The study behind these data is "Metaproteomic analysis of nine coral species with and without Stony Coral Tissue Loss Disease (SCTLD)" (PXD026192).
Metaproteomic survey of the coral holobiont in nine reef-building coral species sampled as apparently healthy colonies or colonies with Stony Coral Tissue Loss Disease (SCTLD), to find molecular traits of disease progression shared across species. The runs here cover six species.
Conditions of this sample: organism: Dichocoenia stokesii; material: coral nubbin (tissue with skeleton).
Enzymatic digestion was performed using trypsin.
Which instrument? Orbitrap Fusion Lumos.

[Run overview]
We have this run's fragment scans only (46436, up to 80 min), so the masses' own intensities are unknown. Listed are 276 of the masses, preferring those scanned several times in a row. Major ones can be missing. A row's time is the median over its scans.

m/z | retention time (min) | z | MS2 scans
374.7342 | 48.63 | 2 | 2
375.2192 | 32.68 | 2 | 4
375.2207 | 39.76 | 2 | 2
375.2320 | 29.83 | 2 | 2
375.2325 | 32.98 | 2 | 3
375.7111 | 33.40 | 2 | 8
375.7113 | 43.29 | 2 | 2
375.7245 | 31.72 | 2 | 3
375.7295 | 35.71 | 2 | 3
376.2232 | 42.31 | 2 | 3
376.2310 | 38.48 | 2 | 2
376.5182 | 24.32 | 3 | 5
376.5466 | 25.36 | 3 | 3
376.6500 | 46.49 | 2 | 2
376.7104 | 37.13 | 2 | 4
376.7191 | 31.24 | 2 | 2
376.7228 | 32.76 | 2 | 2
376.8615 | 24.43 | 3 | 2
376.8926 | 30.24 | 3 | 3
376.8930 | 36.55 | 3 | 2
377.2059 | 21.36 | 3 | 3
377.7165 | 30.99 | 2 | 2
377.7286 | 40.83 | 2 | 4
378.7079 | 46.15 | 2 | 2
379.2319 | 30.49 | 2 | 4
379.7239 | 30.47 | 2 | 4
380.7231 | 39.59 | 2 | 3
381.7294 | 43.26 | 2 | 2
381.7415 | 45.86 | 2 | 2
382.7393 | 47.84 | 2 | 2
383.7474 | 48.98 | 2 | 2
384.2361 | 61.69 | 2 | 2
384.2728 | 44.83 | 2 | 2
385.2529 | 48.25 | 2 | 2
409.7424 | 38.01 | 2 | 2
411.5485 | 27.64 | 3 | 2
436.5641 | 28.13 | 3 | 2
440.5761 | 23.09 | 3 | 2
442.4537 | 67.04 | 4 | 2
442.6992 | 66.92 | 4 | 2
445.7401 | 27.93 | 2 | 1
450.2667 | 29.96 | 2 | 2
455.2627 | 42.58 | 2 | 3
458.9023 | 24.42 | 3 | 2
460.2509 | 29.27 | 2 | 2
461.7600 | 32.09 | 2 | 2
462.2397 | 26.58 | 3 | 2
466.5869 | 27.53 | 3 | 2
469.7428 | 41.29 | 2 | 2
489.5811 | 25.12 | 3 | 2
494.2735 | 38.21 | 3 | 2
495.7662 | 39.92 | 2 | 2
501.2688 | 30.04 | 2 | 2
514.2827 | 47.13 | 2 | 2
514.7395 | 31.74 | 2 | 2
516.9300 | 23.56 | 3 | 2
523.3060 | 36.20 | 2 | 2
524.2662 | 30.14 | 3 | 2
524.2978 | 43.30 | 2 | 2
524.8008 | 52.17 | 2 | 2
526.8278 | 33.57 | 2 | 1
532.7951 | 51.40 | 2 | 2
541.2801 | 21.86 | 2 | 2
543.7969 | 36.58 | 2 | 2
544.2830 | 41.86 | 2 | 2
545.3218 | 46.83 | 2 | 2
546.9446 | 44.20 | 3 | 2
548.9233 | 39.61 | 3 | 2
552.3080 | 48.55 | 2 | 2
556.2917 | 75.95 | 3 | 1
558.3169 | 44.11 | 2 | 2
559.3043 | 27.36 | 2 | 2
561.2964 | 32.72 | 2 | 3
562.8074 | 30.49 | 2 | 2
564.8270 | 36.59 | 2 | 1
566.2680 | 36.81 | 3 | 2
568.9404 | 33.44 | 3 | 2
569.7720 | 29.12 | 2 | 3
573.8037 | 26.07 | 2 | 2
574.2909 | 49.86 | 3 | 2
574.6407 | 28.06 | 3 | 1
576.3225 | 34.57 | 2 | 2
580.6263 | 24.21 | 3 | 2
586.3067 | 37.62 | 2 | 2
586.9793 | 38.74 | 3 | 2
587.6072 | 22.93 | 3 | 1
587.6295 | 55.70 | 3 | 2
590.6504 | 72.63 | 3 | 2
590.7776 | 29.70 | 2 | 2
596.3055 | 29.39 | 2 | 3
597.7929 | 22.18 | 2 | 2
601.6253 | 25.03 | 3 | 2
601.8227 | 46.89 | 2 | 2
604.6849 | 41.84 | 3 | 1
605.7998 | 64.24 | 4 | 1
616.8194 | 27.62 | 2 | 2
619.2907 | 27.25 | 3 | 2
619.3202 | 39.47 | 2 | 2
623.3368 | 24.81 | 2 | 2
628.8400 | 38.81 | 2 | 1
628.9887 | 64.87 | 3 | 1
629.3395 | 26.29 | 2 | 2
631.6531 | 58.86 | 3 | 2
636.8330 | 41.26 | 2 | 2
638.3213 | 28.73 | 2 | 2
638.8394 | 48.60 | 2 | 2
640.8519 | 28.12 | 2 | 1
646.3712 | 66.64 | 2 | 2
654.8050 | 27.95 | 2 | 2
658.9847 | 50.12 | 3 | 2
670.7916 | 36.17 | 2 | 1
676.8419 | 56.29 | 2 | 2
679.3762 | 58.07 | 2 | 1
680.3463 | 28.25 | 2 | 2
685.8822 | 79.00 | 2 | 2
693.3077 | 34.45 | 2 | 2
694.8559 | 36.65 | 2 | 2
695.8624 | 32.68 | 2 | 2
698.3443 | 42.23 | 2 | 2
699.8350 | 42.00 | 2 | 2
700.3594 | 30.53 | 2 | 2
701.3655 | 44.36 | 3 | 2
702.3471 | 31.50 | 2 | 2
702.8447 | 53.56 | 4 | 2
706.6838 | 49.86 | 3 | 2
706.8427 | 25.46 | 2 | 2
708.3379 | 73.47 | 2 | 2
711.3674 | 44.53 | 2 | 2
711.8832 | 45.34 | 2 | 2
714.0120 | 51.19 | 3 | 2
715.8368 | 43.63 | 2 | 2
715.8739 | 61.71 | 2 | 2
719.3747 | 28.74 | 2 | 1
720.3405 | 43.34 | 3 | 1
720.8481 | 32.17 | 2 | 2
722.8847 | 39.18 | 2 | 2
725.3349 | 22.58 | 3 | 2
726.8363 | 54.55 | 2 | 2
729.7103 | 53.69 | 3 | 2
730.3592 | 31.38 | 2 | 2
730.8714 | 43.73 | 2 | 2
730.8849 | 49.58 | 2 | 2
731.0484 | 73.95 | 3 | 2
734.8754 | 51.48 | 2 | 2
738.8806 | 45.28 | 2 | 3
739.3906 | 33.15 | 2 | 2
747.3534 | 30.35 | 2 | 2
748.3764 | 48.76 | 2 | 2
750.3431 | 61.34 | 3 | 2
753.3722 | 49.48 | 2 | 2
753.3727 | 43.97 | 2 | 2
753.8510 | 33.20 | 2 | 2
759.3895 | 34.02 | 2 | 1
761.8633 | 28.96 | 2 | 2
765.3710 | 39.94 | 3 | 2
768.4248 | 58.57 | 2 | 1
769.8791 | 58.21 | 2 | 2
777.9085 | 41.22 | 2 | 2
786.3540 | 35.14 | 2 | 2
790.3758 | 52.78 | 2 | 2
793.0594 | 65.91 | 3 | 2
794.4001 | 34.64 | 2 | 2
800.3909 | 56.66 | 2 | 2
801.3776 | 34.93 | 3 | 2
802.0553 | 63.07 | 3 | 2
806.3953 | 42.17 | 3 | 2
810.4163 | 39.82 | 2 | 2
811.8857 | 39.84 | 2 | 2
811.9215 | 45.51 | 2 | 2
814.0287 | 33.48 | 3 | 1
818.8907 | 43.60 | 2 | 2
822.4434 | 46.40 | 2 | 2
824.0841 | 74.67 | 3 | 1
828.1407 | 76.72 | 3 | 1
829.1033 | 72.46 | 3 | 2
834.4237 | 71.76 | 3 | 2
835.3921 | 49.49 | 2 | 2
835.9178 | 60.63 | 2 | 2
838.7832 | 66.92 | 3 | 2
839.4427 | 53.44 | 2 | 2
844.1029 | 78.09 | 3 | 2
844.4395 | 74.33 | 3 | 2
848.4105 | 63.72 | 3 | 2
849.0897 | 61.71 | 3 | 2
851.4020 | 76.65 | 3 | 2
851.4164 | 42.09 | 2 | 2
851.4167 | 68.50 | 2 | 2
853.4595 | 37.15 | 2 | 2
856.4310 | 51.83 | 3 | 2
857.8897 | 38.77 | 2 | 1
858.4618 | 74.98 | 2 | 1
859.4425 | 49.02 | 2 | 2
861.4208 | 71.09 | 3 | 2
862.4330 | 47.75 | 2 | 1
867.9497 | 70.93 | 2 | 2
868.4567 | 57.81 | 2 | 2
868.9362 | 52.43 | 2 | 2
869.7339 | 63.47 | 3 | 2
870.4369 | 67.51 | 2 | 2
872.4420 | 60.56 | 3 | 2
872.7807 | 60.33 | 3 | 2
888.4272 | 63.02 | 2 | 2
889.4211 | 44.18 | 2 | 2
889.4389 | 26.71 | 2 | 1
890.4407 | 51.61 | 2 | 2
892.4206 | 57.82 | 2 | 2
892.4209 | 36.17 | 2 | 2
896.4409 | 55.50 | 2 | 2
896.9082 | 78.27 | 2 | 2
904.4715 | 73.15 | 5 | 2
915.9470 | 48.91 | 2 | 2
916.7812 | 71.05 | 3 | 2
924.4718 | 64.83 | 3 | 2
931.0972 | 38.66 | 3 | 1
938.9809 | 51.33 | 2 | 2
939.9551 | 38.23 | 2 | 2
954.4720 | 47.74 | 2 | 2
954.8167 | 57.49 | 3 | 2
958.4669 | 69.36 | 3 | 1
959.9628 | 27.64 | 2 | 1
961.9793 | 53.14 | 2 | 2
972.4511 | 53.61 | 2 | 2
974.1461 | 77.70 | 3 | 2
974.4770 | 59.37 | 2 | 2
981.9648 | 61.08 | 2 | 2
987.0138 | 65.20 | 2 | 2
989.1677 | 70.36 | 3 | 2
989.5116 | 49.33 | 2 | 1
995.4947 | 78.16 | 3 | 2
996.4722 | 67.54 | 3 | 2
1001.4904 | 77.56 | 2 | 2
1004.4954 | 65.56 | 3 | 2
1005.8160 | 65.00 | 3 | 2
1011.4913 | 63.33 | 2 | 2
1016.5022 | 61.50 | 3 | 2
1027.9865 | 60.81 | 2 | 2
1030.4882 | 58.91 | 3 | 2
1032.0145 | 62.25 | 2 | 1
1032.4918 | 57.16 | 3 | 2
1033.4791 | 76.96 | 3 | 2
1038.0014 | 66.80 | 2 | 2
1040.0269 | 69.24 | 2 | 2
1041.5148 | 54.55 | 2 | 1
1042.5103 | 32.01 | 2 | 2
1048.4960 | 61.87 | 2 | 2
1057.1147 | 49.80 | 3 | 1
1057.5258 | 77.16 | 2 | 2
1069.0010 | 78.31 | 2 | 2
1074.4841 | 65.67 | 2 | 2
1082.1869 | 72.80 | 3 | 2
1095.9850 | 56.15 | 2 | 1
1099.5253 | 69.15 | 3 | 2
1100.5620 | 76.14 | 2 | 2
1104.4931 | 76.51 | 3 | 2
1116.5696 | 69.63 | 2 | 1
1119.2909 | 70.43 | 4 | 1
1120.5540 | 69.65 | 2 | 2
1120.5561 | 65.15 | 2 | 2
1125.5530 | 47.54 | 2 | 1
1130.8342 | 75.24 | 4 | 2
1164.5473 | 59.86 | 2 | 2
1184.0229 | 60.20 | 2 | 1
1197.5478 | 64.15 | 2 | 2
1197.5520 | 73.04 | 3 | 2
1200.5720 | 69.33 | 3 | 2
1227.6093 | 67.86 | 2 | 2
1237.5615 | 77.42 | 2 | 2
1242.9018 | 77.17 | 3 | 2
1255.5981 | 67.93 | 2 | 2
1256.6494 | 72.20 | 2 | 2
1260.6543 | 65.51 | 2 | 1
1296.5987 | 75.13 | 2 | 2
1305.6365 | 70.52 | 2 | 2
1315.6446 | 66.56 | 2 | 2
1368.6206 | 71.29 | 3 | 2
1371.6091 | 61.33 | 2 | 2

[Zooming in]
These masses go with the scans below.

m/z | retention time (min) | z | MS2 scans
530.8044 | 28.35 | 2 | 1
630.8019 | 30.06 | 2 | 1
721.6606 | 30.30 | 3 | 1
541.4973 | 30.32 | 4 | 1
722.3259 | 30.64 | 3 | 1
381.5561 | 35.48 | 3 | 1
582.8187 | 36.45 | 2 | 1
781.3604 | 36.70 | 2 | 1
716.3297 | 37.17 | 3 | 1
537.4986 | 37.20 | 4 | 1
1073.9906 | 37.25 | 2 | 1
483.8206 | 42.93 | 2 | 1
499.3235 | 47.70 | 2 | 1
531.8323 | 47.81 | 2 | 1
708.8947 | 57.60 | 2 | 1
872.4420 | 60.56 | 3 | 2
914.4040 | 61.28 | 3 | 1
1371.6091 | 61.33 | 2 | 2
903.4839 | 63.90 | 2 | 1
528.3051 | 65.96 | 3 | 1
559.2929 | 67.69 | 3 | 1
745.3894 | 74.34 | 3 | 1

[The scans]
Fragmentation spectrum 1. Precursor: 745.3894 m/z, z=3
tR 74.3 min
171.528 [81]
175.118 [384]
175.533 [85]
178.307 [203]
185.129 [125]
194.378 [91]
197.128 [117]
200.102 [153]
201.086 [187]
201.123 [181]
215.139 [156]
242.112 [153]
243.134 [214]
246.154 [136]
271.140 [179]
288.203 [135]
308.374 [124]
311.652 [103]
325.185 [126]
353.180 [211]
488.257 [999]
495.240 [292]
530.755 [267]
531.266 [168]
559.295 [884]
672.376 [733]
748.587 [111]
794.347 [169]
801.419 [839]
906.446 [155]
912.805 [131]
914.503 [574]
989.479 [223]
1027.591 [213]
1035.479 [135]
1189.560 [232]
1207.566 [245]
Peak labels: [(175.118, "y(1) +R"), (246.154, "y(2) +A"), (488.257, "y(5) +GNA"), (559.295, "y(6) +A"), (672.376, "y(7) +L"), (801.419, "y(8) +E"), (914.503, "y(9) +L"), (1027.591, "y(10) +I"), (200.102, "b(2) +QA"), (271.140, "b(3) +A"), (1207.566, "b(11)"), (353.180, "b(4)-NH3"), (989.479, "b(9)-H2O"), (1189.560, "b(11)-H2O"), (185.129, "int. LA"), (197.128, "int. LT-H2O"), (201.086, "int. AE"), (215.139, "int. LT"), (243.134, "int. EI")]
Likeliest peptide: QAAVMEYLTAEILELAGNAAR
How sure: 99%
Close rivals: none

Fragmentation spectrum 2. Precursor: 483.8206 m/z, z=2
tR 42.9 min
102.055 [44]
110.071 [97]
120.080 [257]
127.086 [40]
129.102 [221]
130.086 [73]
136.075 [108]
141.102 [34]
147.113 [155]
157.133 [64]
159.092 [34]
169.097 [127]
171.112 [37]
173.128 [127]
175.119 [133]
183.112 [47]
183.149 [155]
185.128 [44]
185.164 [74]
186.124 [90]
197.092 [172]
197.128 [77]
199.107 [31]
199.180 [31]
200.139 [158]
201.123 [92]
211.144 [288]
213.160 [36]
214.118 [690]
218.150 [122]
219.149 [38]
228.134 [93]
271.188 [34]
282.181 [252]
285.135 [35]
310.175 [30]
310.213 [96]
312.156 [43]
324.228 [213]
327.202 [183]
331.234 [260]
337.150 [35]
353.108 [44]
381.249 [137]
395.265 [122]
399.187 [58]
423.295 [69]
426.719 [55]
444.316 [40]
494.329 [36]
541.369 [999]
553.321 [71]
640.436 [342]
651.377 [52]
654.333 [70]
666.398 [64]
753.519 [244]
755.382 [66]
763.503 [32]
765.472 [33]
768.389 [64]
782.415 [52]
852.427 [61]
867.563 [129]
Peak labels: [(147.113, "y(1) +K"), (218.150, "y(2) +A"), (331.234, "y(3) +L"), (444.316, "y(4) +I"), (541.369, "y(5) +P"), (271.188, "y(5)++"), (640.436, "y(6) +V"), (753.519, "y(7) +I"), (867.563, "y(8) +N"), (214.118, "b(2) +VN"), (327.202, "b(3) +I"), (129.102, "y(1)-H2O"), (130.086, "y(1)-NH3"), (200.139, "y(2)-H2O"), (201.123, "y(2)-NH3"), (197.092, "b(2)-NH3"), (310.175, "b(3)-NH3"), (186.124, "a(2)"), (157.133, "int. LA-CO"), (183.149, "int. PI-CO"), (185.128, "int. LA"), (185.164, "int. IV-CO"), (197.128, "int. VP"), (211.144, "int. PI"), (213.160, "int. IV"), (228.134, "int. NI"), (310.213, "int. IVP"), (324.228, "int. PIL"), (395.265, "int. PILA"), (423.295, "int. IVPI")]
Likeliest peptide: VNIVPILAK
How sure: 35%
Close rivals: VNIVPLIAK, 30%; VNIVPIIAK, 30%

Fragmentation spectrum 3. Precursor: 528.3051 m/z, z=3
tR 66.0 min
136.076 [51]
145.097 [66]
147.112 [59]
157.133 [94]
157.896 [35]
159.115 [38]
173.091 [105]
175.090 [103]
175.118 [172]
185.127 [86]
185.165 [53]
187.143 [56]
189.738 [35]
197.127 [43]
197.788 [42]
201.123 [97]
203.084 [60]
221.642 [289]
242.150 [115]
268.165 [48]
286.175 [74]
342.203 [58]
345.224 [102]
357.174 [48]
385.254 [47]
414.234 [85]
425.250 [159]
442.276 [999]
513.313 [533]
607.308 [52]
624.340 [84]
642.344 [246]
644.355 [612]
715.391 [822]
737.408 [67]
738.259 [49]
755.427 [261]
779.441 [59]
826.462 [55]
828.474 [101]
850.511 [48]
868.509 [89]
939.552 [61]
Peak labels: [(175.118, "y(1) +R"), (345.224, "y(3) +GL"), (442.276, "y(4) +P"), (221.642, "y(4)++"), (513.313, "y(5) +A"), (644.355, "y(6) +M"), (715.391, "y(7) +A"), (828.474, "y(8) +L"), (173.091, "b(2) +TA"), (286.175, "b(3) +L"), (414.234, "b(4) +Q"), (642.344, "b(6) +LD"), (755.427, "b(7) +L"), (868.509, "b(8) +L"), (939.552, "b(9) +A"), (425.250, "y(4)-NH3"), (268.165, "b(3)-H2O"), (624.340, "b(6)-H2O"), (145.097, "a(2)"), (157.133, "int. AL-CO"), (175.090, "int. AM-CO"), (185.127, "int. AL"), (203.084, "int. AM"), (242.150, "int. LQ"), (342.203, "int. LDL"), (357.174, "int. QLD")]
Likeliest peptide: TALQLDLLAMAPGLR
How sure: 99%
Close rivals: none

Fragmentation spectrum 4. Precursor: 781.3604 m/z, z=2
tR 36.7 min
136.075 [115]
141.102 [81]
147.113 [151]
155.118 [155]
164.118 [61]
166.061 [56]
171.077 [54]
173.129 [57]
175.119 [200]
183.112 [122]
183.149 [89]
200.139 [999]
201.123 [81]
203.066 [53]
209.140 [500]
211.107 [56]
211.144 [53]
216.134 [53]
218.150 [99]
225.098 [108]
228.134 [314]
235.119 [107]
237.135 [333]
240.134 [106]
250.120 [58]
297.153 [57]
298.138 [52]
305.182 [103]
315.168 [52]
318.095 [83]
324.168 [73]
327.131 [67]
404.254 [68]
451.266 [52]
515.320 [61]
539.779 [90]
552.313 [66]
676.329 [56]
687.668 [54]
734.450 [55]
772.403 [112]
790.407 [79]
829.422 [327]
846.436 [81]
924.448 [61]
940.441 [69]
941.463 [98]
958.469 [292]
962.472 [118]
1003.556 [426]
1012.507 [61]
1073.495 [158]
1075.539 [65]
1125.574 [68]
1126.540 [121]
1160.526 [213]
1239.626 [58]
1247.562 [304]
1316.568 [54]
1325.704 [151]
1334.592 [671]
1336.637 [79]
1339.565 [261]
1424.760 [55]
Peak labels: [(175.119, "y(1) +R"), (451.266, "y(3) +YL"), (552.313, "y(4) +T"), (772.403, "y(6) +GY"), (829.422, "y(7) +G"), (958.469, "y(8) +E"), (1073.495, "y(9) +D"), (1160.526, "y(10) +S"), (1247.562, "y(11) +S"), (1334.592, "y(12) +S"), (228.134, "b(2) +NI"), (315.168, "b(3) +S"), (1316.568, "y(12)-H2O"), (211.107, "b(2)-NH3"), (297.153, "b(3)-H2O"), (298.138, "b(3)-NH3"), (200.139, "a(2)"), (173.129, "int. IS-CO"), (183.112, "int. IS-H2O"), (201.123, "int. IS"), (203.066, "int. SD"), (136.075, "imm Y")]
Likeliest peptide: NISSSDEGGYTYLR
How sure: 99%
Close rivals: none

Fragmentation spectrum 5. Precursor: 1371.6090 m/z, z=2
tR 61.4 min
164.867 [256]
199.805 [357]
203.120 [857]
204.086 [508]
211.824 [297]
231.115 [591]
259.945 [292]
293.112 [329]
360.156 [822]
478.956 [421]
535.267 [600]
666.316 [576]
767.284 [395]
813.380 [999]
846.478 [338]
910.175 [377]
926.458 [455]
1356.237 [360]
Peak labels: [(535.267, "y(5)"), (666.316, "y(6) +M"), (813.380, "y(7) +F"), (926.458, "y(8) +L"), (231.115, "b(2) +MV"), (360.156, "b(3) +E"), (767.284, "b(6) +YED"), (203.120, "a(2)"), (293.112, "int. EY")]
Likeliest peptide: MVEYEDAQSYAEDNGLLFMETSAK at M+1
How sure: 85%
Close rivals: something else, 15%

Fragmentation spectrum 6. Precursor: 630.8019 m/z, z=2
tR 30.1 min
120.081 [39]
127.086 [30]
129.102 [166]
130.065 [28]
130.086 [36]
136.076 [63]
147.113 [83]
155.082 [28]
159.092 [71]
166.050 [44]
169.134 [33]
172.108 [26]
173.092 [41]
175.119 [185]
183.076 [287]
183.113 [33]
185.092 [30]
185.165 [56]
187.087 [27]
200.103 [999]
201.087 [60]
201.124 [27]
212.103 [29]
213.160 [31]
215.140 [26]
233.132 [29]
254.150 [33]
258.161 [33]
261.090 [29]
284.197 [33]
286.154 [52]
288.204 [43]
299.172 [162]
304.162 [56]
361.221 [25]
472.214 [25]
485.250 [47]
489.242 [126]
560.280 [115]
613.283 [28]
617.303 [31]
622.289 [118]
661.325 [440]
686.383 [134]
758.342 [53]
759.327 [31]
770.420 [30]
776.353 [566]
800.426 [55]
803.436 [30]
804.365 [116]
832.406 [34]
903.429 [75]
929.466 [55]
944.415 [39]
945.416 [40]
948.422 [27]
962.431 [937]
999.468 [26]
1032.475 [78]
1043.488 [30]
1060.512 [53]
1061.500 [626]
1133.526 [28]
Peak labels: [(175.119, "y(1) +R"), (304.162, "y(2) +E"), (489.242, "y(4) +GQ"), (560.280, "y(5) +A"), (661.325, "y(6) +T"), (776.353, "y(7) +D"), (962.431, "y(8) +W"), (1061.500, "y(9) +V"), (200.103, "b(2) +AQ"), (299.172, "b(3) +V"), (485.250, "b(4) +W"), (286.154, "y(2)-H2O"), (472.214, "y(4)-NH3"), (758.342, "y(7)-H2O"), (759.327, "y(7)-NH3"), (944.415, "y(8)-H2O"), (1043.488, "y(9)-H2O"), (183.076, "b(2)-NH3"), (172.108, "a(2)"), (622.289, "prec-NH3++"), (155.082, "int. TA-H2O"), (173.092, "int. TA"), (159.092, "imm W"), (945.416, "y(8)-H2O isotope")]
Likeliest peptide: AQVWDTAGQER
How sure: 99%
Close rivals: none

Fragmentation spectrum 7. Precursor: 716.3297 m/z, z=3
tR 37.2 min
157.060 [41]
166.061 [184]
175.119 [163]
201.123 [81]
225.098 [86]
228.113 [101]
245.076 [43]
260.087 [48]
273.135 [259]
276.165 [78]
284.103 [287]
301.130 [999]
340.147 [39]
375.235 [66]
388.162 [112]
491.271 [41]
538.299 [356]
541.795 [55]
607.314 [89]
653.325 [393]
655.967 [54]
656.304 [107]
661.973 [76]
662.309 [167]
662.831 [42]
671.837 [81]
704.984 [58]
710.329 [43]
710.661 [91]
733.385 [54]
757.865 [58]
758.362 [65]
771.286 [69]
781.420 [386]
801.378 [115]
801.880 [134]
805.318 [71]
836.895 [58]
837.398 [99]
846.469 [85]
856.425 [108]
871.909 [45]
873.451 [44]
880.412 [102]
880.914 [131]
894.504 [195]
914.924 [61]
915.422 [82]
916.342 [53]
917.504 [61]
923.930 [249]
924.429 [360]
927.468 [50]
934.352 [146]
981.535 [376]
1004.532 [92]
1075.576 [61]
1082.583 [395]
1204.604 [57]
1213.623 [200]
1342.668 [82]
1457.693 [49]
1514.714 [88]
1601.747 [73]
Peak labels: [(175.119, "y(1) +R"), (276.165, "y(2) +T"), (375.235, "y(3) +V"), (538.299, "y(4) +Y"), (653.325, "y(5) +D"), (781.420, "y(6) +K"), (894.504, "y(7) +L"), (981.535, "y(8) +S"), (491.271, "y(8)++"), (1082.583, "y(9) +T"), (541.795, "y(9)++"), (1213.623, "y(10) +M"), (607.314, "y(10)++"), (1342.668, "y(11) +E"), (671.837, "y(11)++"), (1457.693, "y(12) +D"), (1514.714, "y(13) +G"), (757.865, "y(13)++"), (1601.747, "y(14) +S"), (801.378, "y(14)++"), (836.895, "y(15)++ +A"), (880.412, "y(16)++ +S"), (923.930, "y(17)++ +S"), (661.973, "y(18)+++ +H"), (301.130, "b(2) +YH"), (388.162, "b(3) +S"), (805.318, "b(8)"), (934.352, "b(9) +E"), (662.831, "y(11)-H2O++"), (914.924, "y(17)-H2O++"), (915.422, "y(17)-NH3++"), (916.342, "b(9)-H2O"), (273.135, "a(2)"), (710.329, "prec-H2O+++"), (201.123, "int. SL"), (225.098, "int. HS"), (245.076, "int. DE"), (260.087, "int. SGD"), (662.309, "y(18)+++ isotope"), (710.661, "prec-H2O+++ isotope"), (758.362, "y(13)++ isotope"), (801.880, "y(14)++ isotope"), (837.398, "y(15)++ isotope"), (880.914, "y(16)++ isotope"), (924.429, "y(17)++ isotope")]
Likeliest peptide: YHSSASGDEMTSLKDYVTR
How sure: 99%
Close rivals: none

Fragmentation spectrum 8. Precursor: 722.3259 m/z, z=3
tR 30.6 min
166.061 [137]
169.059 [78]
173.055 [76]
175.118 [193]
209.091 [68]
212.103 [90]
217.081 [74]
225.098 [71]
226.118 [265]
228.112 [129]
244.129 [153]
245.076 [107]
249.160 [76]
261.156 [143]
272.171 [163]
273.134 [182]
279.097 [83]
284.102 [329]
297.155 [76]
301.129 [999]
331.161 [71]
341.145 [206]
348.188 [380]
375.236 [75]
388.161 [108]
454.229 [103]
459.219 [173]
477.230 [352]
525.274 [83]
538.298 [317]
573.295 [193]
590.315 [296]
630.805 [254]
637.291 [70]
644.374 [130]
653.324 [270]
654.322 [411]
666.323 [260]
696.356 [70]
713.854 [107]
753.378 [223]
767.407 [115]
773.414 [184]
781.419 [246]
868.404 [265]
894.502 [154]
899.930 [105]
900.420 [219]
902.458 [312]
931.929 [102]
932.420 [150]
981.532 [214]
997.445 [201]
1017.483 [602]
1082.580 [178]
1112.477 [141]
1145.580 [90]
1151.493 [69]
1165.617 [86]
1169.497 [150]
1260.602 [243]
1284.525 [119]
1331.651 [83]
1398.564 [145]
Peak labels: [(175.118, "y(1) +R"), (375.236, "y(3) +VT"), (538.298, "y(4) +Y"), (653.324, "y(5) +D"), (781.419, "y(6) +K"), (894.502, "y(7) +L"), (981.532, "y(8) +S"), (1082.580, "y(9) +T"), (931.929, "y(17)++"), (301.129, "b(2) +YH"), (388.161, "b(3) +S"), (1165.617, "y(10)-CH4SO"), (899.930, "y(17)-CH4SO++"), (273.134, "a(2)"), (654.322, "y(5) isotope")]
Likeliest peptide: YHSSASGDEM[+15.9949]TSLKDYVTR at M+2
How sure: 99%
Close rivals: none

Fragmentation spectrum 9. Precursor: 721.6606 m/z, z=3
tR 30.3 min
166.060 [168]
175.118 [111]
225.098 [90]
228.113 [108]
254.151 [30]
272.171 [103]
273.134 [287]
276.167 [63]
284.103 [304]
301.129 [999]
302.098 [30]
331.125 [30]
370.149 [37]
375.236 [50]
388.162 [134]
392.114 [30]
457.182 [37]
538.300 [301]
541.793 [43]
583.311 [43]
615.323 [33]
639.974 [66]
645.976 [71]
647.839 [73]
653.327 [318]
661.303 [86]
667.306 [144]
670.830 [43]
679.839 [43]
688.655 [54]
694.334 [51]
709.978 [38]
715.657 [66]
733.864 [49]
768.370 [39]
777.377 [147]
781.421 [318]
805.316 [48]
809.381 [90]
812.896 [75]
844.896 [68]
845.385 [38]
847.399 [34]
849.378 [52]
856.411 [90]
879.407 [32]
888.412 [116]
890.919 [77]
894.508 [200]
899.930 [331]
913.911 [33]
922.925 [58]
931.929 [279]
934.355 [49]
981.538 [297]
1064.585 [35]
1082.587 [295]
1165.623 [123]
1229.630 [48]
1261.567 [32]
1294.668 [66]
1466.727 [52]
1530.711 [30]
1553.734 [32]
Relative to scan 7, this peptide measures about 15.99 Da heavier. The peaks in common include that scan's y(3), y(4), y(5), y(6), y(7), y(8), y(9) and y(9)++. Moved by the same mass, divided by the ion's charge: that scan's y(10) to 1229.630, y(11)++ to 679.839, y(13) to 1530.711, y(14)++ to 809.381, y(15)++ to 844.896.
Peak labels: [(175.118, "y(1) +R"), (276.167, "y(2) +T"), (375.236, "y(3) +V"), (538.300, "y(4) +Y"), (653.327, "y(5) +D"), (781.421, "y(6) +K"), (894.508, "y(7) +L"), (981.538, "y(8) +S"), (1082.587, "y(9) +T"), (541.793, "y(9)++"), (1229.630, "y(10) +M[+15.9949]"), (679.839, "y(11)++ +E"), (1530.711, "y(13) +GD"), (809.381, "y(14)++ +S"), (844.896, "y(15)++ +A"), (888.412, "y(16)++ +S"), (931.929, "y(17)++ +S"), (667.306, "y(18)+++ +H"), (301.129, "b(2) +YH"), (388.162, "b(3) +S"), (805.316, "b(8)"), (934.355, "b(9) +E"), (1064.585, "y(9)-H2O"), (1165.623, "y(10)-CH4SO"), (1294.668, "y(11)-CH4SO"), (647.839, "y(11)-CH4SO++"), (670.830, "y(11)-H2O++"), (777.377, "y(14)-CH4SO++"), (812.896, "y(15)-CH4SO++"), (856.411, "y(16)-CH4SO++"), (879.407, "y(16)-H2O++"), (899.930, "y(17)-CH4SO++"), (922.925, "y(17)-H2O++"), (370.149, "b(3)-H2O"), (457.182, "b(4)-H2O"), (273.134, "a(2)"), (715.657, "prec-H2O+++"), (225.098, "int. HS"), (302.098, "int. GDE"), (331.125, "int. ASGD"), (392.114, "int. DEM[+15.9949]")]
Likeliest peptide: YHSSASGDEM[+15.9949]TSLKDYVTR
How sure: 99%
Close rivals: none

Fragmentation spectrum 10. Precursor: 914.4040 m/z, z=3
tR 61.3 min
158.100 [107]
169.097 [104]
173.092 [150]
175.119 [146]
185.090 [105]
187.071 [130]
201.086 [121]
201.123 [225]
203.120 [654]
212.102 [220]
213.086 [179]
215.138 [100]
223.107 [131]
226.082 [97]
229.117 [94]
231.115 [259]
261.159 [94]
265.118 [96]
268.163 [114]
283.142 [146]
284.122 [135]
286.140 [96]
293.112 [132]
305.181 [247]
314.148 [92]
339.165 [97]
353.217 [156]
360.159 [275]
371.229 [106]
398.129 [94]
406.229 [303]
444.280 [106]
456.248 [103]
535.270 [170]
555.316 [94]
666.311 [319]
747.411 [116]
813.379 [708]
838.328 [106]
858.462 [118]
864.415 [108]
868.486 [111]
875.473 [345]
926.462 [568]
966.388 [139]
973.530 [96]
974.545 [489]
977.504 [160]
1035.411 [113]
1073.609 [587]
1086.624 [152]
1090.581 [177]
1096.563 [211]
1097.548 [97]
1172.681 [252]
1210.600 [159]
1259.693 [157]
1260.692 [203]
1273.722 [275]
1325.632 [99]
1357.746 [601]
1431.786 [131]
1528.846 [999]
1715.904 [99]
Peak labels: [(305.181, "y(3) +SAK"), (406.229, "y(4) +T"), (535.270, "y(5) +E"), (666.311, "y(6) +M"), (813.379, "y(7) +F"), (926.462, "y(8) +L"), (1096.563, "y(10) +GL"), (1210.600, "y(11) +N"), (1325.632, "y(12) +D"), (231.115, "b(2) +MV"), (360.159, "b(3) +E"), (838.328, "b(7)"), (966.388, "b(8) +Q"), (201.123, "y(2)-NH3"), (1035.411, "b(9)-H2O"), (203.120, "a(2)")]
Likeliest peptide: MVEYEDAQSYAEDNGLLFMETSAK
How sure: 99%
Close rivals: none

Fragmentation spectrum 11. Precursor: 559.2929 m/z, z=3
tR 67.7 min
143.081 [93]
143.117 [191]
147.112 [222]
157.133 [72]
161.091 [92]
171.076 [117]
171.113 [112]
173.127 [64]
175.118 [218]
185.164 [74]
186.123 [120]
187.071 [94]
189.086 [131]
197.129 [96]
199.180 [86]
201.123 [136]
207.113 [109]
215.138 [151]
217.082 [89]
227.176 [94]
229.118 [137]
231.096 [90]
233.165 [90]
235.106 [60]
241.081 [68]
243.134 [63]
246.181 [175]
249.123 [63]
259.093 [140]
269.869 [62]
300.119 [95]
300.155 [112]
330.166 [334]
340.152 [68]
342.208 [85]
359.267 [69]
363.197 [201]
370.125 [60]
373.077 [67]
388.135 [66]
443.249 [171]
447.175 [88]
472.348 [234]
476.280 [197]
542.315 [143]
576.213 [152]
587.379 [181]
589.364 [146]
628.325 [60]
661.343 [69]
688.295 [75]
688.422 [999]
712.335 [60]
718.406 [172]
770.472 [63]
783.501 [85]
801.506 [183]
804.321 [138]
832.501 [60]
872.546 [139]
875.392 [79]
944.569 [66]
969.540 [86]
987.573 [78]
Peak labels: [(147.112, "y(1) +K"), (246.181, "y(2) +V"), (359.267, "y(3) +L"), (472.348, "y(4) +L"), (587.379, "y(5) +D"), (688.422, "y(6) +T"), (801.506, "y(7) +L"), (872.546, "y(8) +A"), (987.573, "y(9) +D"), (189.086, "b(2) +ST"), (447.175, "b(4) +EE"), (576.213, "b(5) +E"), (804.321, "b(7) +LD"), (783.501, "y(7)-H2O"), (542.315, "y(10)-NH3++"), (171.076, "b(2)-H2O"), (300.119, "b(3)-H2O"), (161.091, "a(2)"), (187.071, "int. DA"), (197.129, "int. LT-H2O"), (199.180, "int. LL-CO"), (201.123, "int. LD-CO"), (215.138, "int. LT"), (217.082, "int. TD"), (227.176, "int. LL"), (229.118, "int. LD"), (231.096, "int. TE"), (241.081, "int. EE-H2O"), (243.134, "int. EL"), (259.093, "int. EE"), (300.155, "int. LDA"), (330.166, "int. LTD"), (370.125, "int. EEE-H2O"), (388.135, "int. EEE"), (443.249, "int. LTDL")]
Likeliest peptide: STEEELDALTDLLVK
How sure: 99%
Close rivals: none

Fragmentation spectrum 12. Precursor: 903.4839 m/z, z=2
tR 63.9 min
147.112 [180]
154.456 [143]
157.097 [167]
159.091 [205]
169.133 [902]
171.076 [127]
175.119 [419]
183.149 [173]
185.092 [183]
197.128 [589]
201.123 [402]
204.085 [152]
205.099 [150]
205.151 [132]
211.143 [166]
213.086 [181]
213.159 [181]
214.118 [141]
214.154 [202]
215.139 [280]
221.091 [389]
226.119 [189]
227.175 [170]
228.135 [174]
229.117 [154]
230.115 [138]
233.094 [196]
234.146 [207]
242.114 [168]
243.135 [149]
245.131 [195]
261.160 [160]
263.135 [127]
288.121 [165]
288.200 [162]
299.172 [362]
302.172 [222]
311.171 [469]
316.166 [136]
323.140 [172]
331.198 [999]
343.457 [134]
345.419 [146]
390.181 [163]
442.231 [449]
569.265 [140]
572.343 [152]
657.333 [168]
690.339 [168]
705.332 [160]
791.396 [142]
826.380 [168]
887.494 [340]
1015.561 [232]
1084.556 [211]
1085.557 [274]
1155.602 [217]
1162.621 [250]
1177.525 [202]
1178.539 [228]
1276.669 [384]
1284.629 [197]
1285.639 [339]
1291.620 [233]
Peak labels: [(147.112, "y(1) +K"), (234.146, "y(2) +S"), (331.198, "y(3) +P"), (572.343, "y(5) +LQ"), (887.494, "y(8) +AML"), (1015.561, "y(9) +Q"), (1162.621, "y(10) +F"), (1276.669, "y(11) +N"), (221.091, "b(2) +YG"), (791.396, "b(7)"), (442.231, "y(4)-NH3"), (316.166, "b(3)-H2O"), (311.171, "int. PVN"), (657.333, "int. PVNFQA")]
Likeliest peptide: YGLPVNFQAMLLQPSK
How sure: 99%
Close rivals: none

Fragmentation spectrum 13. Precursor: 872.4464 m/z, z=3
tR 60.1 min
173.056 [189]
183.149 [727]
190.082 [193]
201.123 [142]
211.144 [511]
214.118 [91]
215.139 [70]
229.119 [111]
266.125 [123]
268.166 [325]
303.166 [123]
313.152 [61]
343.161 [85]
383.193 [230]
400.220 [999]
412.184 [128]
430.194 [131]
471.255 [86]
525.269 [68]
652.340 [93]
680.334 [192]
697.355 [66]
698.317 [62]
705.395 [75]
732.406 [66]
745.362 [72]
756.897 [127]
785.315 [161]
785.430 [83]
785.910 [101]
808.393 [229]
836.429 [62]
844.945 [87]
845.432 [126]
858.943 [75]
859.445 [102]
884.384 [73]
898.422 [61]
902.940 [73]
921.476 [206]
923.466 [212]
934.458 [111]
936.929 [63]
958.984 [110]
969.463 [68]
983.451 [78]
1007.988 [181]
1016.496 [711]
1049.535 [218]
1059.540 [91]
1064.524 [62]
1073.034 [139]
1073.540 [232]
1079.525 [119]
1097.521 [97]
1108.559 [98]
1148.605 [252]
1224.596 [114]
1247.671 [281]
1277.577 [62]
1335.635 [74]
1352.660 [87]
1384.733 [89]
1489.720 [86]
Peak labels: [(190.082, "y(2) +GN"), (303.166, "y(3) +L"), (400.220, "y(4) +P"), (471.255, "y(5) +A"), (229.119, "b(2) +DL"), (343.161, "b(3) +N"), (430.194, "b(4) +S"), (680.334, "b(6) +LH"), (808.393, "b(7) +Q"), (921.476, "b(8) +L"), (1049.535, "b(9) +Q"), (525.269, "b(9)++"), (1148.605, "b(10) +V"), (1247.671, "b(11) +V"), (1384.733, "b(12) +H"), (756.897, "b(13)++ +Q"), (858.943, "b(15)++ +GF"), (923.466, "b(16)++ +E"), (958.984, "b(17)++ +A"), (1016.496, "b(18)++ +D"), (1073.034, "b(19)++ +L"), (1108.559, "b(20)++ +A"), (173.056, "y(2)-NH3"), (383.193, "y(4)-NH3"), (412.184, "b(4)-H2O"), (1007.988, "b(18)-NH3++"), (1064.524, "b(19)-NH3++"), (201.123, "a(2)"), (652.340, "a(6)"), (183.149, "int. PL-CO"), (211.144, "int. PL"), (266.125, "int. HQ"), (268.166, "int. PLG"), (859.445, "b(15)++ isotope"), (1073.540, "b(19)++ isotope")]
Likeliest peptide: DLNSLHQLQVVHQGFEADLAPLGN
How sure: 99%
Close rivals: none

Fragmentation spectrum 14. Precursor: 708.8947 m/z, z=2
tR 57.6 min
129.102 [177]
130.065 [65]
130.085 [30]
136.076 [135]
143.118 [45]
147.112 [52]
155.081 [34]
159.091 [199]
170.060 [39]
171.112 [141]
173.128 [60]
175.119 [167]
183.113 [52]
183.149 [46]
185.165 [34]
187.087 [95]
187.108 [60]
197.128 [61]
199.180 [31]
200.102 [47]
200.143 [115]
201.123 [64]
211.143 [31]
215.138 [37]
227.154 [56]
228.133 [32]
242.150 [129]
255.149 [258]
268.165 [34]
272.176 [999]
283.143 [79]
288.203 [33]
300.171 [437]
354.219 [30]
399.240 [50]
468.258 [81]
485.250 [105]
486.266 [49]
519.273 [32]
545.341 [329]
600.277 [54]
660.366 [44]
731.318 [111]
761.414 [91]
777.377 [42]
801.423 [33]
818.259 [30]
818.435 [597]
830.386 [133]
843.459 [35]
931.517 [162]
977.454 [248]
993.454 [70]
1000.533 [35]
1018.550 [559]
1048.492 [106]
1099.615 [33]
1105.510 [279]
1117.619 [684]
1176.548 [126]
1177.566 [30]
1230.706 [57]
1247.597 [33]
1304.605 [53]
Peak labels: [(175.119, "y(1) +R"), (288.203, "y(2) +L"), (545.341, "y(5) +GSI"), (660.366, "y(6) +D"), (761.414, "y(7) +T"), (818.435, "y(8) +G"), (931.517, "y(9) +I"), (1018.550, "y(10) +S"), (1117.619, "y(11) +V"), (1230.706, "y(12) +I"), (300.171, "b(2) +WI"), (399.240, "b(3) +V"), (486.266, "b(4) +S"), (1000.533, "y(10)-H2O"), (1099.615, "y(11)-H2O"), (468.258, "b(4)-H2O"), (272.176, "a(2)"), (143.118, "int. IG-CO"), (171.112, "int. IG"), (173.128, "int. SI-CO"), (183.113, "int. SI-H2O"), (187.108, "int. VS"), (201.123, "int. SI"), (159.091, "imm W")]
Likeliest peptide: WIVSIGTDGSILR
How sure: 99%
Close rivals: none

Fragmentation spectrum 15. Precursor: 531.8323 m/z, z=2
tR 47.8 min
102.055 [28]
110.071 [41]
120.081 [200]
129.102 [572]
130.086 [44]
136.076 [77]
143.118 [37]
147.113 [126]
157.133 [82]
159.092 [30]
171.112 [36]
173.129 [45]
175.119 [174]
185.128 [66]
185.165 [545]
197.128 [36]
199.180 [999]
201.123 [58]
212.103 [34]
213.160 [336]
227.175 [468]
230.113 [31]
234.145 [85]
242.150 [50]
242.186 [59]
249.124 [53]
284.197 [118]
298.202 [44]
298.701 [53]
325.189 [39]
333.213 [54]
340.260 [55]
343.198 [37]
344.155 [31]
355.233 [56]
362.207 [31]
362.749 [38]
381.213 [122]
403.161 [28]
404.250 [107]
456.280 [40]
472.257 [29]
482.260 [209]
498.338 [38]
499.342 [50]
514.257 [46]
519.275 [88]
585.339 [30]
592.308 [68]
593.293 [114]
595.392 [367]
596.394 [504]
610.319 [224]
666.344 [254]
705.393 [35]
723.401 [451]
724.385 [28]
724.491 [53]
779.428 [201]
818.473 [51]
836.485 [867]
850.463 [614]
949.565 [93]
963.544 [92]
Peak labels: [(147.113, "y(1) +K"), (234.145, "y(2) +S"), (381.213, "y(3) +F"), (482.260, "y(4) +T"), (610.319, "y(5) +Q"), (723.401, "y(6) +L"), (362.207, "y(6)++"), (836.485, "y(7) +I"), (949.565, "y(8) +I"), (227.175, "b(2) +LI"), (340.260, "b(3) +I"), (129.102, "y(1)-H2O"), (130.086, "y(1)-NH3"), (592.308, "y(5)-H2O"), (593.293, "y(5)-NH3"), (705.393, "y(6)-H2O"), (818.473, "y(7)-H2O"), (199.180, "a(2)"), (212.103, "int. QT-H2O"), (230.113, "int. QT"), (242.150, "int. LQ"), (249.124, "int. TF"), (325.189, "int. LQT-H2O"), (343.198, "int. LQT"), (355.233, "int. ILQ"), (456.280, "int. ILQT"), (120.081, "imm F")]
Likeliest peptide: LIILQTFSK
How sure: 99%
Close rivals: none

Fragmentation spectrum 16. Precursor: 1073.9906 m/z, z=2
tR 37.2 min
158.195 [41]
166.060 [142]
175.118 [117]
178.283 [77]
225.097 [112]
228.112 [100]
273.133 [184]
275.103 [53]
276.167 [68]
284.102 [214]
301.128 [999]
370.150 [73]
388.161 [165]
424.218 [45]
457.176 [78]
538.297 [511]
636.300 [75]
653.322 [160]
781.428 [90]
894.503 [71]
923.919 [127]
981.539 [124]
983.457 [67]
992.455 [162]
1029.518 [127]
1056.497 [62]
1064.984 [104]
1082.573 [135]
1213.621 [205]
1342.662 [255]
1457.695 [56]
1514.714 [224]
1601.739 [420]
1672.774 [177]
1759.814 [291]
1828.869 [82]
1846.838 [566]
The same neutral mass as scan 7, in a different charge state and at about the same time. Shared peaks include scan 7's y(8), y(9), y(10), y(11), y(12), y(13), y(14) and y(17)++.
Peak labels: [(175.118, "y(1) +R"), (276.167, "y(2) +T"), (538.297, "y(4) +YV"), (653.322, "y(5) +D"), (781.428, "y(6) +K"), (894.503, "y(7) +L"), (981.539, "y(8) +S"), (1082.573, "y(9) +T"), (1213.621, "y(10) +M"), (1342.662, "y(11) +E"), (1457.695, "y(12) +D"), (1514.714, "y(13) +G"), (1601.739, "y(14) +S"), (1672.774, "y(15) +A"), (1759.814, "y(16) +S"), (1846.838, "y(17) +S"), (923.919, "y(17)++"), (992.455, "y(18)++ +H"), (301.128, "b(2) +YH"), (388.161, "b(3) +S"), (636.300, "y(5)-NH3"), (983.457, "y(18)-H2O++"), (370.150, "b(3)-H2O"), (457.176, "b(4)-H2O"), (273.133, "a(2)"), (1064.984, "prec-H2O++"), (225.097, "int. HS")]
Likeliest peptide: YHSSASGDEMTSLKDYVTR
How sure: 99%
Close rivals: none

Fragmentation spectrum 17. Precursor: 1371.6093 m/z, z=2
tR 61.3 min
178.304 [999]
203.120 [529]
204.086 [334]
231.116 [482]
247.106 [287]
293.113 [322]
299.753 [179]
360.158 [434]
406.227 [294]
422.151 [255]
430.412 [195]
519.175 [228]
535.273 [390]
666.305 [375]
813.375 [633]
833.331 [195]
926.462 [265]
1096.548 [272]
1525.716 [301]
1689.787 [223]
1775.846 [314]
Peak labels: [(406.227, "y(4)"), (535.273, "y(5) +E"), (666.305, "y(6) +M"), (813.375, "y(7) +F"), (926.462, "y(8) +L"), (1525.716, "y(14)"), (231.116, "b(2) +MV"), (360.158, "b(3) +E"), (203.120, "a(2)"), (293.113, "int. EY")]
Likeliest peptide: MVEYEDAQSYAEDNGLLFMETSAK at M+1
How sure: 90%
Close rivals: none

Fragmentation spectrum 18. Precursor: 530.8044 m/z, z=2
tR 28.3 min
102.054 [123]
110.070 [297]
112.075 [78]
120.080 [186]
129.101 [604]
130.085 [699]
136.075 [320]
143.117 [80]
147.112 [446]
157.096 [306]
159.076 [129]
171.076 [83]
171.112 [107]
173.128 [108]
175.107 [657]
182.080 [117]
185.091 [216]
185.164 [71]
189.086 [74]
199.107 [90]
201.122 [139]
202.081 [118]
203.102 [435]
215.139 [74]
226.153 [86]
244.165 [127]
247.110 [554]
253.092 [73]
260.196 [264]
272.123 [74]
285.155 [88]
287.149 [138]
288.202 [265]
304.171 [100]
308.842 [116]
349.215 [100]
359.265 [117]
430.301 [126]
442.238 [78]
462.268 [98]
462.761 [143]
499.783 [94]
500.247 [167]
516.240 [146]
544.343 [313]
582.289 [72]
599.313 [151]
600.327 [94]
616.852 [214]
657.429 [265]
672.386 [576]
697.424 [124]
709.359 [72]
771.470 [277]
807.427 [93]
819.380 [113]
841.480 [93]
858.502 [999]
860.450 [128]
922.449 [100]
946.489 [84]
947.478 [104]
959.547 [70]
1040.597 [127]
Peak labels: [(147.112, "y(1) +K"), (260.196, "y(2) +I"), (359.265, "y(3) +V"), (430.301, "y(4) +A"), (544.343, "y(5) +N"), (657.429, "y(6) +I"), (771.470, "y(7) +N"), (858.502, "y(8) +S"), (959.547, "y(9) +T"), (203.102, "b(2) +TT"), (129.101, "y(1)-H2O"), (130.085, "y(1)-NH3"), (841.480, "y(8)-NH3"), (185.091, "b(2)-H2O"), (272.123, "b(3)-H2O"), (175.107, "a(2)"), (143.117, "int. AV-CO"), (171.076, "int. TS-H2O"), (171.112, "int. AV"), (189.086, "int. TS"), (202.081, "int. SN"), (285.155, "int. NAV")]
Likeliest peptide: TTSNINAVIK
How sure: 99%
Close rivals: none

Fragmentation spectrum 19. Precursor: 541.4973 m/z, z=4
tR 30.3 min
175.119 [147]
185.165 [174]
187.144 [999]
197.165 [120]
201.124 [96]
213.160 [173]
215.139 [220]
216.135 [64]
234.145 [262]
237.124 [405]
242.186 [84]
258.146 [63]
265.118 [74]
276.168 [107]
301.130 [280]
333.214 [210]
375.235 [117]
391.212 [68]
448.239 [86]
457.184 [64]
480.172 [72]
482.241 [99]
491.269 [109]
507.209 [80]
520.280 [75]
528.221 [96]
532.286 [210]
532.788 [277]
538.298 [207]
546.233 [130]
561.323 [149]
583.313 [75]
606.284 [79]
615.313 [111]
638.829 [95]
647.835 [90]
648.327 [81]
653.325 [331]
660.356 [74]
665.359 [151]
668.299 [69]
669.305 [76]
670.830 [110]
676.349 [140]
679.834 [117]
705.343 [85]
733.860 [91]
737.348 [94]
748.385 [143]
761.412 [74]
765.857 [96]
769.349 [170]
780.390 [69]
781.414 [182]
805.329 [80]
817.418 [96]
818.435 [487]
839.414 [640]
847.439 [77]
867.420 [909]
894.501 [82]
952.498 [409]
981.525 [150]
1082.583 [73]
Same neutral mass as scan 9, at another charge and at about the same time. The peaks in common include scan 9's y(3), y(4), y(5), y(6), y(7), y(8), y(9) and y(11)++.
Peak labels: [(175.119, "y(1) +R"), (276.168, "y(2) +T"), (375.235, "y(3) +V"), (538.298, "y(4) +Y"), (653.325, "y(5) +D"), (781.414, "y(6) +K"), (391.212, "y(6)++"), (894.501, "y(7) +L"), (981.525, "y(8) +S"), (491.269, "y(8)++"), (1082.583, "y(9) +T"), (615.313, "y(10)++ +M[+15.9949]"), (679.834, "y(11)++ +E"), (737.348, "y(12)++ +D"), (765.857, "y(13)++ +G"), (301.130, "b(2) +YH"), (546.233, "b(5) +SSA"), (520.280, "y(4)-H2O"), (532.788, "y(9)-H2O++"), (583.313, "y(10)-CH4SO++"), (647.835, "y(11)-CH4SO++"), (670.830, "y(11)-H2O++"), (733.860, "y(13)-CH4SO++"), (457.184, "b(4)-H2O"), (528.221, "b(5)-H2O")]
Likeliest peptide: YHSSASGDEM[+15.9949]TSLKDYVTR
How sure: 99%
Close rivals: none

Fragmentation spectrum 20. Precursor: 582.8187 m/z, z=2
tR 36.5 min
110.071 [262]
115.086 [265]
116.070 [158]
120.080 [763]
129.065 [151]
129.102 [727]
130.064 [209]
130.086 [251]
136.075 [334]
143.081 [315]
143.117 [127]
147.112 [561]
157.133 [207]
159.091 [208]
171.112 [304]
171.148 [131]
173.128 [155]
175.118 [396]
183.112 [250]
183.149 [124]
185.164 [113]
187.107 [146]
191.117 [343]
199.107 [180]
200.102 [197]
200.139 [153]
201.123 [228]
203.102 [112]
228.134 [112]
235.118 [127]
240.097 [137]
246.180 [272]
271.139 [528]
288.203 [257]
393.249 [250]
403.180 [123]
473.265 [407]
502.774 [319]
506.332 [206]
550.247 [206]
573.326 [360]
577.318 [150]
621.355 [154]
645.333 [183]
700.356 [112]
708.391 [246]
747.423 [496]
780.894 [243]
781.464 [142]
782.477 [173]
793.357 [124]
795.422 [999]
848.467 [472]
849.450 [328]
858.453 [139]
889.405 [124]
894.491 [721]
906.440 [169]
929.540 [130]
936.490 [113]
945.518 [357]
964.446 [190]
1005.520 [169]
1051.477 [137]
Peak labels: [(147.112, "y(1) +K"), (246.180, "y(2) +V"), (393.249, "y(3) +F"), (506.332, "y(4) +I"), (621.355, "y(5) +D"), (708.391, "y(6) +S"), (795.422, "y(7) +S"), (894.491, "y(8) +V"), (143.081, "b(2) +AA"), (271.139, "b(3) +Q"), (129.102, "y(1)-H2O"), (130.086, "y(1)-NH3"), (1005.520, "y(9)-NH3"), (502.774, "y(9)-H2O++"), (115.086, "a(2)"), (403.180, "int. SSDI"), (120.080, "imm F")]
Likeliest peptide: AAQVSSDIFVK
How sure: 99%
Close rivals: none

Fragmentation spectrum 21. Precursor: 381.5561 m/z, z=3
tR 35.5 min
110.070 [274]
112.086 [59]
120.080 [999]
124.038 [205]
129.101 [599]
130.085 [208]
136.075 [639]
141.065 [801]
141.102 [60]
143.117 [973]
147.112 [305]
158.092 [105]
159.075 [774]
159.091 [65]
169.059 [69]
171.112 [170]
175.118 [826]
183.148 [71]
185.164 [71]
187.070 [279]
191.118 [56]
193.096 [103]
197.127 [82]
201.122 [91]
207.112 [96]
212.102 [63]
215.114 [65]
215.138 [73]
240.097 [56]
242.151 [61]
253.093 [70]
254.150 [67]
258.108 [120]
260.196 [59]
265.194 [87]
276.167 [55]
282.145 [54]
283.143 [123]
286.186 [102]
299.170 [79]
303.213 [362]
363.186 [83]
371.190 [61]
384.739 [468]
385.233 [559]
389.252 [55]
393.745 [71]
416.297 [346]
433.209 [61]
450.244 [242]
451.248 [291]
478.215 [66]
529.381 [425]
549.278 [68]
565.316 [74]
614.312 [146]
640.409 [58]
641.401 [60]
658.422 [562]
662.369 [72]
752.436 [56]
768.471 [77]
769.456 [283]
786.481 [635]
Peak labels: [(175.118, "y(1) +R"), (303.213, "y(2) +K"), (416.297, "y(3) +L"), (529.381, "y(4) +L"), (265.194, "y(4)++"), (658.422, "y(5) +E"), (786.481, "y(6) +Q"), (393.745, "y(6)++"), (258.108, "b(2) +EQ"), (158.092, "y(1)-NH3"), (286.186, "y(2)-NH3"), (640.409, "y(5)-H2O"), (641.401, "y(5)-NH3"), (768.471, "y(6)-H2O"), (769.456, "y(6)-NH3"), (384.739, "y(6)-H2O++"), (385.233, "y(6)-NH3++"), (240.097, "b(2)-H2O"), (371.190, "int. QEL"), (112.086, "imm R-NH3")]
Likeliest peptide: EQVQELLKR
How sure: 99%
Close rivals: none

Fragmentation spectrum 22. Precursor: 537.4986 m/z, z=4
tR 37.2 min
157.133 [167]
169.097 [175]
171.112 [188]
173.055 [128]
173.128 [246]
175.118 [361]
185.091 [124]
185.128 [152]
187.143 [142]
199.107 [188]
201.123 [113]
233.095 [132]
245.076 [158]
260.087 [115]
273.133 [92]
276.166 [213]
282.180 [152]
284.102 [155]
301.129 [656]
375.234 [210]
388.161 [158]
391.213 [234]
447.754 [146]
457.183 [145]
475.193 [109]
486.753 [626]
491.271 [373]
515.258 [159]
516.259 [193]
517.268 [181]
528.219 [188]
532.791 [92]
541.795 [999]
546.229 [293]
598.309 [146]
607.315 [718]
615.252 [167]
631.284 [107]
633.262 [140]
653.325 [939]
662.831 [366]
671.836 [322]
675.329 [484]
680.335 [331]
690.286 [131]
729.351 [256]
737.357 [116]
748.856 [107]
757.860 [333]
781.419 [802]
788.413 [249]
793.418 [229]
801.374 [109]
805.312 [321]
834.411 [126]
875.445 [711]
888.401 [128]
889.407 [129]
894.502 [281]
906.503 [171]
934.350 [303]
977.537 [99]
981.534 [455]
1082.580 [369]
Same neutral mass as scan 16, at another charge and at about the same time. Recurring here: that scan's b(3), y(1), y(2), y(5), y(6), y(7), y(8) and y(9).
Peak labels: [(175.118, "y(1) +R"), (276.166, "y(2) +T"), (375.234, "y(3) +V"), (653.325, "y(5) +DY"), (781.419, "y(6) +K"), (391.213, "y(6)++"), (894.502, "y(7) +L"), (447.754, "y(7)++"), (981.534, "y(8) +S"), (491.271, "y(8)++"), (1082.580, "y(9) +T"), (541.795, "y(9)++"), (607.315, "y(10)++ +M"), (671.836, "y(11)++ +E"), (729.351, "y(12)++ +D"), (757.860, "y(13)++ +G"), (801.374, "y(14)++ +S"), (301.129, "b(2) +YH"), (388.161, "b(3) +S"), (475.193, "b(4) +S"), (546.229, "b(5) +A"), (633.262, "b(6) +S"), (690.286, "b(7) +G"), (805.312, "b(8) +D"), (934.350, "b(9) +E"), (532.791, "y(9)-H2O++"), (598.309, "y(10)-H2O++"), (662.831, "y(11)-H2O++"), (748.856, "y(13)-H2O++"), (457.183, "b(4)-H2O"), (528.219, "b(5)-H2O"), (615.252, "b(6)-H2O"), (273.133, "a(2)"), (173.055, "int. GD"), (173.128, "int. SL-CO"), (201.123, "int. SL"), (233.095, "int. MT"), (245.076, "int. DE"), (260.087, "int. SGD")]
Likeliest peptide: YHSSASGDEMTSLKDYVTR
How sure: 99%
Close rivals: none

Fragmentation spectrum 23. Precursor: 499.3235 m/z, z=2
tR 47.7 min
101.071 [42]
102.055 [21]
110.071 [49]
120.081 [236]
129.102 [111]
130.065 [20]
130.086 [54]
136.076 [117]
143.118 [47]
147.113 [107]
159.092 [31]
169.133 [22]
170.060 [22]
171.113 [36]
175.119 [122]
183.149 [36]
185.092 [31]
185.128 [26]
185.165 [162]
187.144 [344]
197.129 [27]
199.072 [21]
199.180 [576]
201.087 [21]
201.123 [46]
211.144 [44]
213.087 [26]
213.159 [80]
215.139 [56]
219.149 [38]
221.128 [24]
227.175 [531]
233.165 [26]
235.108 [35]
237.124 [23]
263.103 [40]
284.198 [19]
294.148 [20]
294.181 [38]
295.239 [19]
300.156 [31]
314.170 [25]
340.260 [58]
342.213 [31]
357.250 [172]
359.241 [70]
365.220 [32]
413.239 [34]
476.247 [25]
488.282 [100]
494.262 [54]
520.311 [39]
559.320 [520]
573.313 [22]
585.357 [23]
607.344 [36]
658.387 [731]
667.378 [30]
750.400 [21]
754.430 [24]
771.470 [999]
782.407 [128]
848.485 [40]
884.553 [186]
Peak labels: [(175.119, "y(1) +R"), (359.241, "y(3) +LA"), (488.282, "y(4) +E"), (559.320, "y(5) +A"), (658.387, "y(6) +V"), (771.470, "y(7) +I"), (884.553, "y(8) +L"), (227.175, "b(2) +IL"), (340.260, "b(3) +I"), (342.213, "y(3)-NH3"), (199.180, "a(2)"), (143.118, "int. VA-CO"), (171.113, "int. VA"), (185.128, "int. LA"), (185.165, "int. IV-CO"), (201.087, "int. AE"), (213.159, "int. IV"), (284.198, "int. IVA"), (300.156, "int. VAE"), (314.170, "int. AEL"), (413.239, "int. IVAE"), (102.055, "imm E")]
Likeliest peptide: ILIVAELAR
How sure: 99%
Close rivals: none

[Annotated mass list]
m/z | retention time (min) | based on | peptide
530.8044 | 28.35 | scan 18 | TTSNINAVIK
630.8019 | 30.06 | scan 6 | AQVWDTAGQER
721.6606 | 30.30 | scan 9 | YHSSASGDEM[+15.9949]TSLKDYVTR
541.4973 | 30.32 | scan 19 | YHSSASGDEM[+15.9949]TSLKDYVTR
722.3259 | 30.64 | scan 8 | YHSSASGDEM[+15.9949]TSLKDYVTR at M+2
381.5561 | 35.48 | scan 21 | EQVQELLKR
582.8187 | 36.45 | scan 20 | AAQVSSDIFVK
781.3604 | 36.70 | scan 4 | NISSSDEGGYTYLR
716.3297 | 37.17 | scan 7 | YHSSASGDEMTSLKDYVTR
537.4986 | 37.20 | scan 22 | YHSSASGDEMTSLKDYVTR
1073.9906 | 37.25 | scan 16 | YHSSASGDEMTSLKDYVTR
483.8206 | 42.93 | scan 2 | VNIVPILAK (I or L uncertain)
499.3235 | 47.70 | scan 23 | ILIVAELAR
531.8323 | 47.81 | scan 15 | LIILQTFSK
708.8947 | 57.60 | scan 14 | WIVSIGTDGSILR
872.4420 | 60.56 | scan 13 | DLNSLHQLQVVHQGFEADLAPLGN
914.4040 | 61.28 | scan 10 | MVEYEDAQSYAEDNGLLFMETSAK
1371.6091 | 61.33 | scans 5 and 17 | MVEYEDAQSYAEDNGLLFMETSAK at M+1
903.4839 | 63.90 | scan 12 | YGLPVNFQAMLLQPSK
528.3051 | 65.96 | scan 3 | TALQLDLLAMAPGLR
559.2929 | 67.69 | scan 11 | STEEELDALTDLLVK
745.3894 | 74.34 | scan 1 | QAAVMEYLTAEILELAGNAAR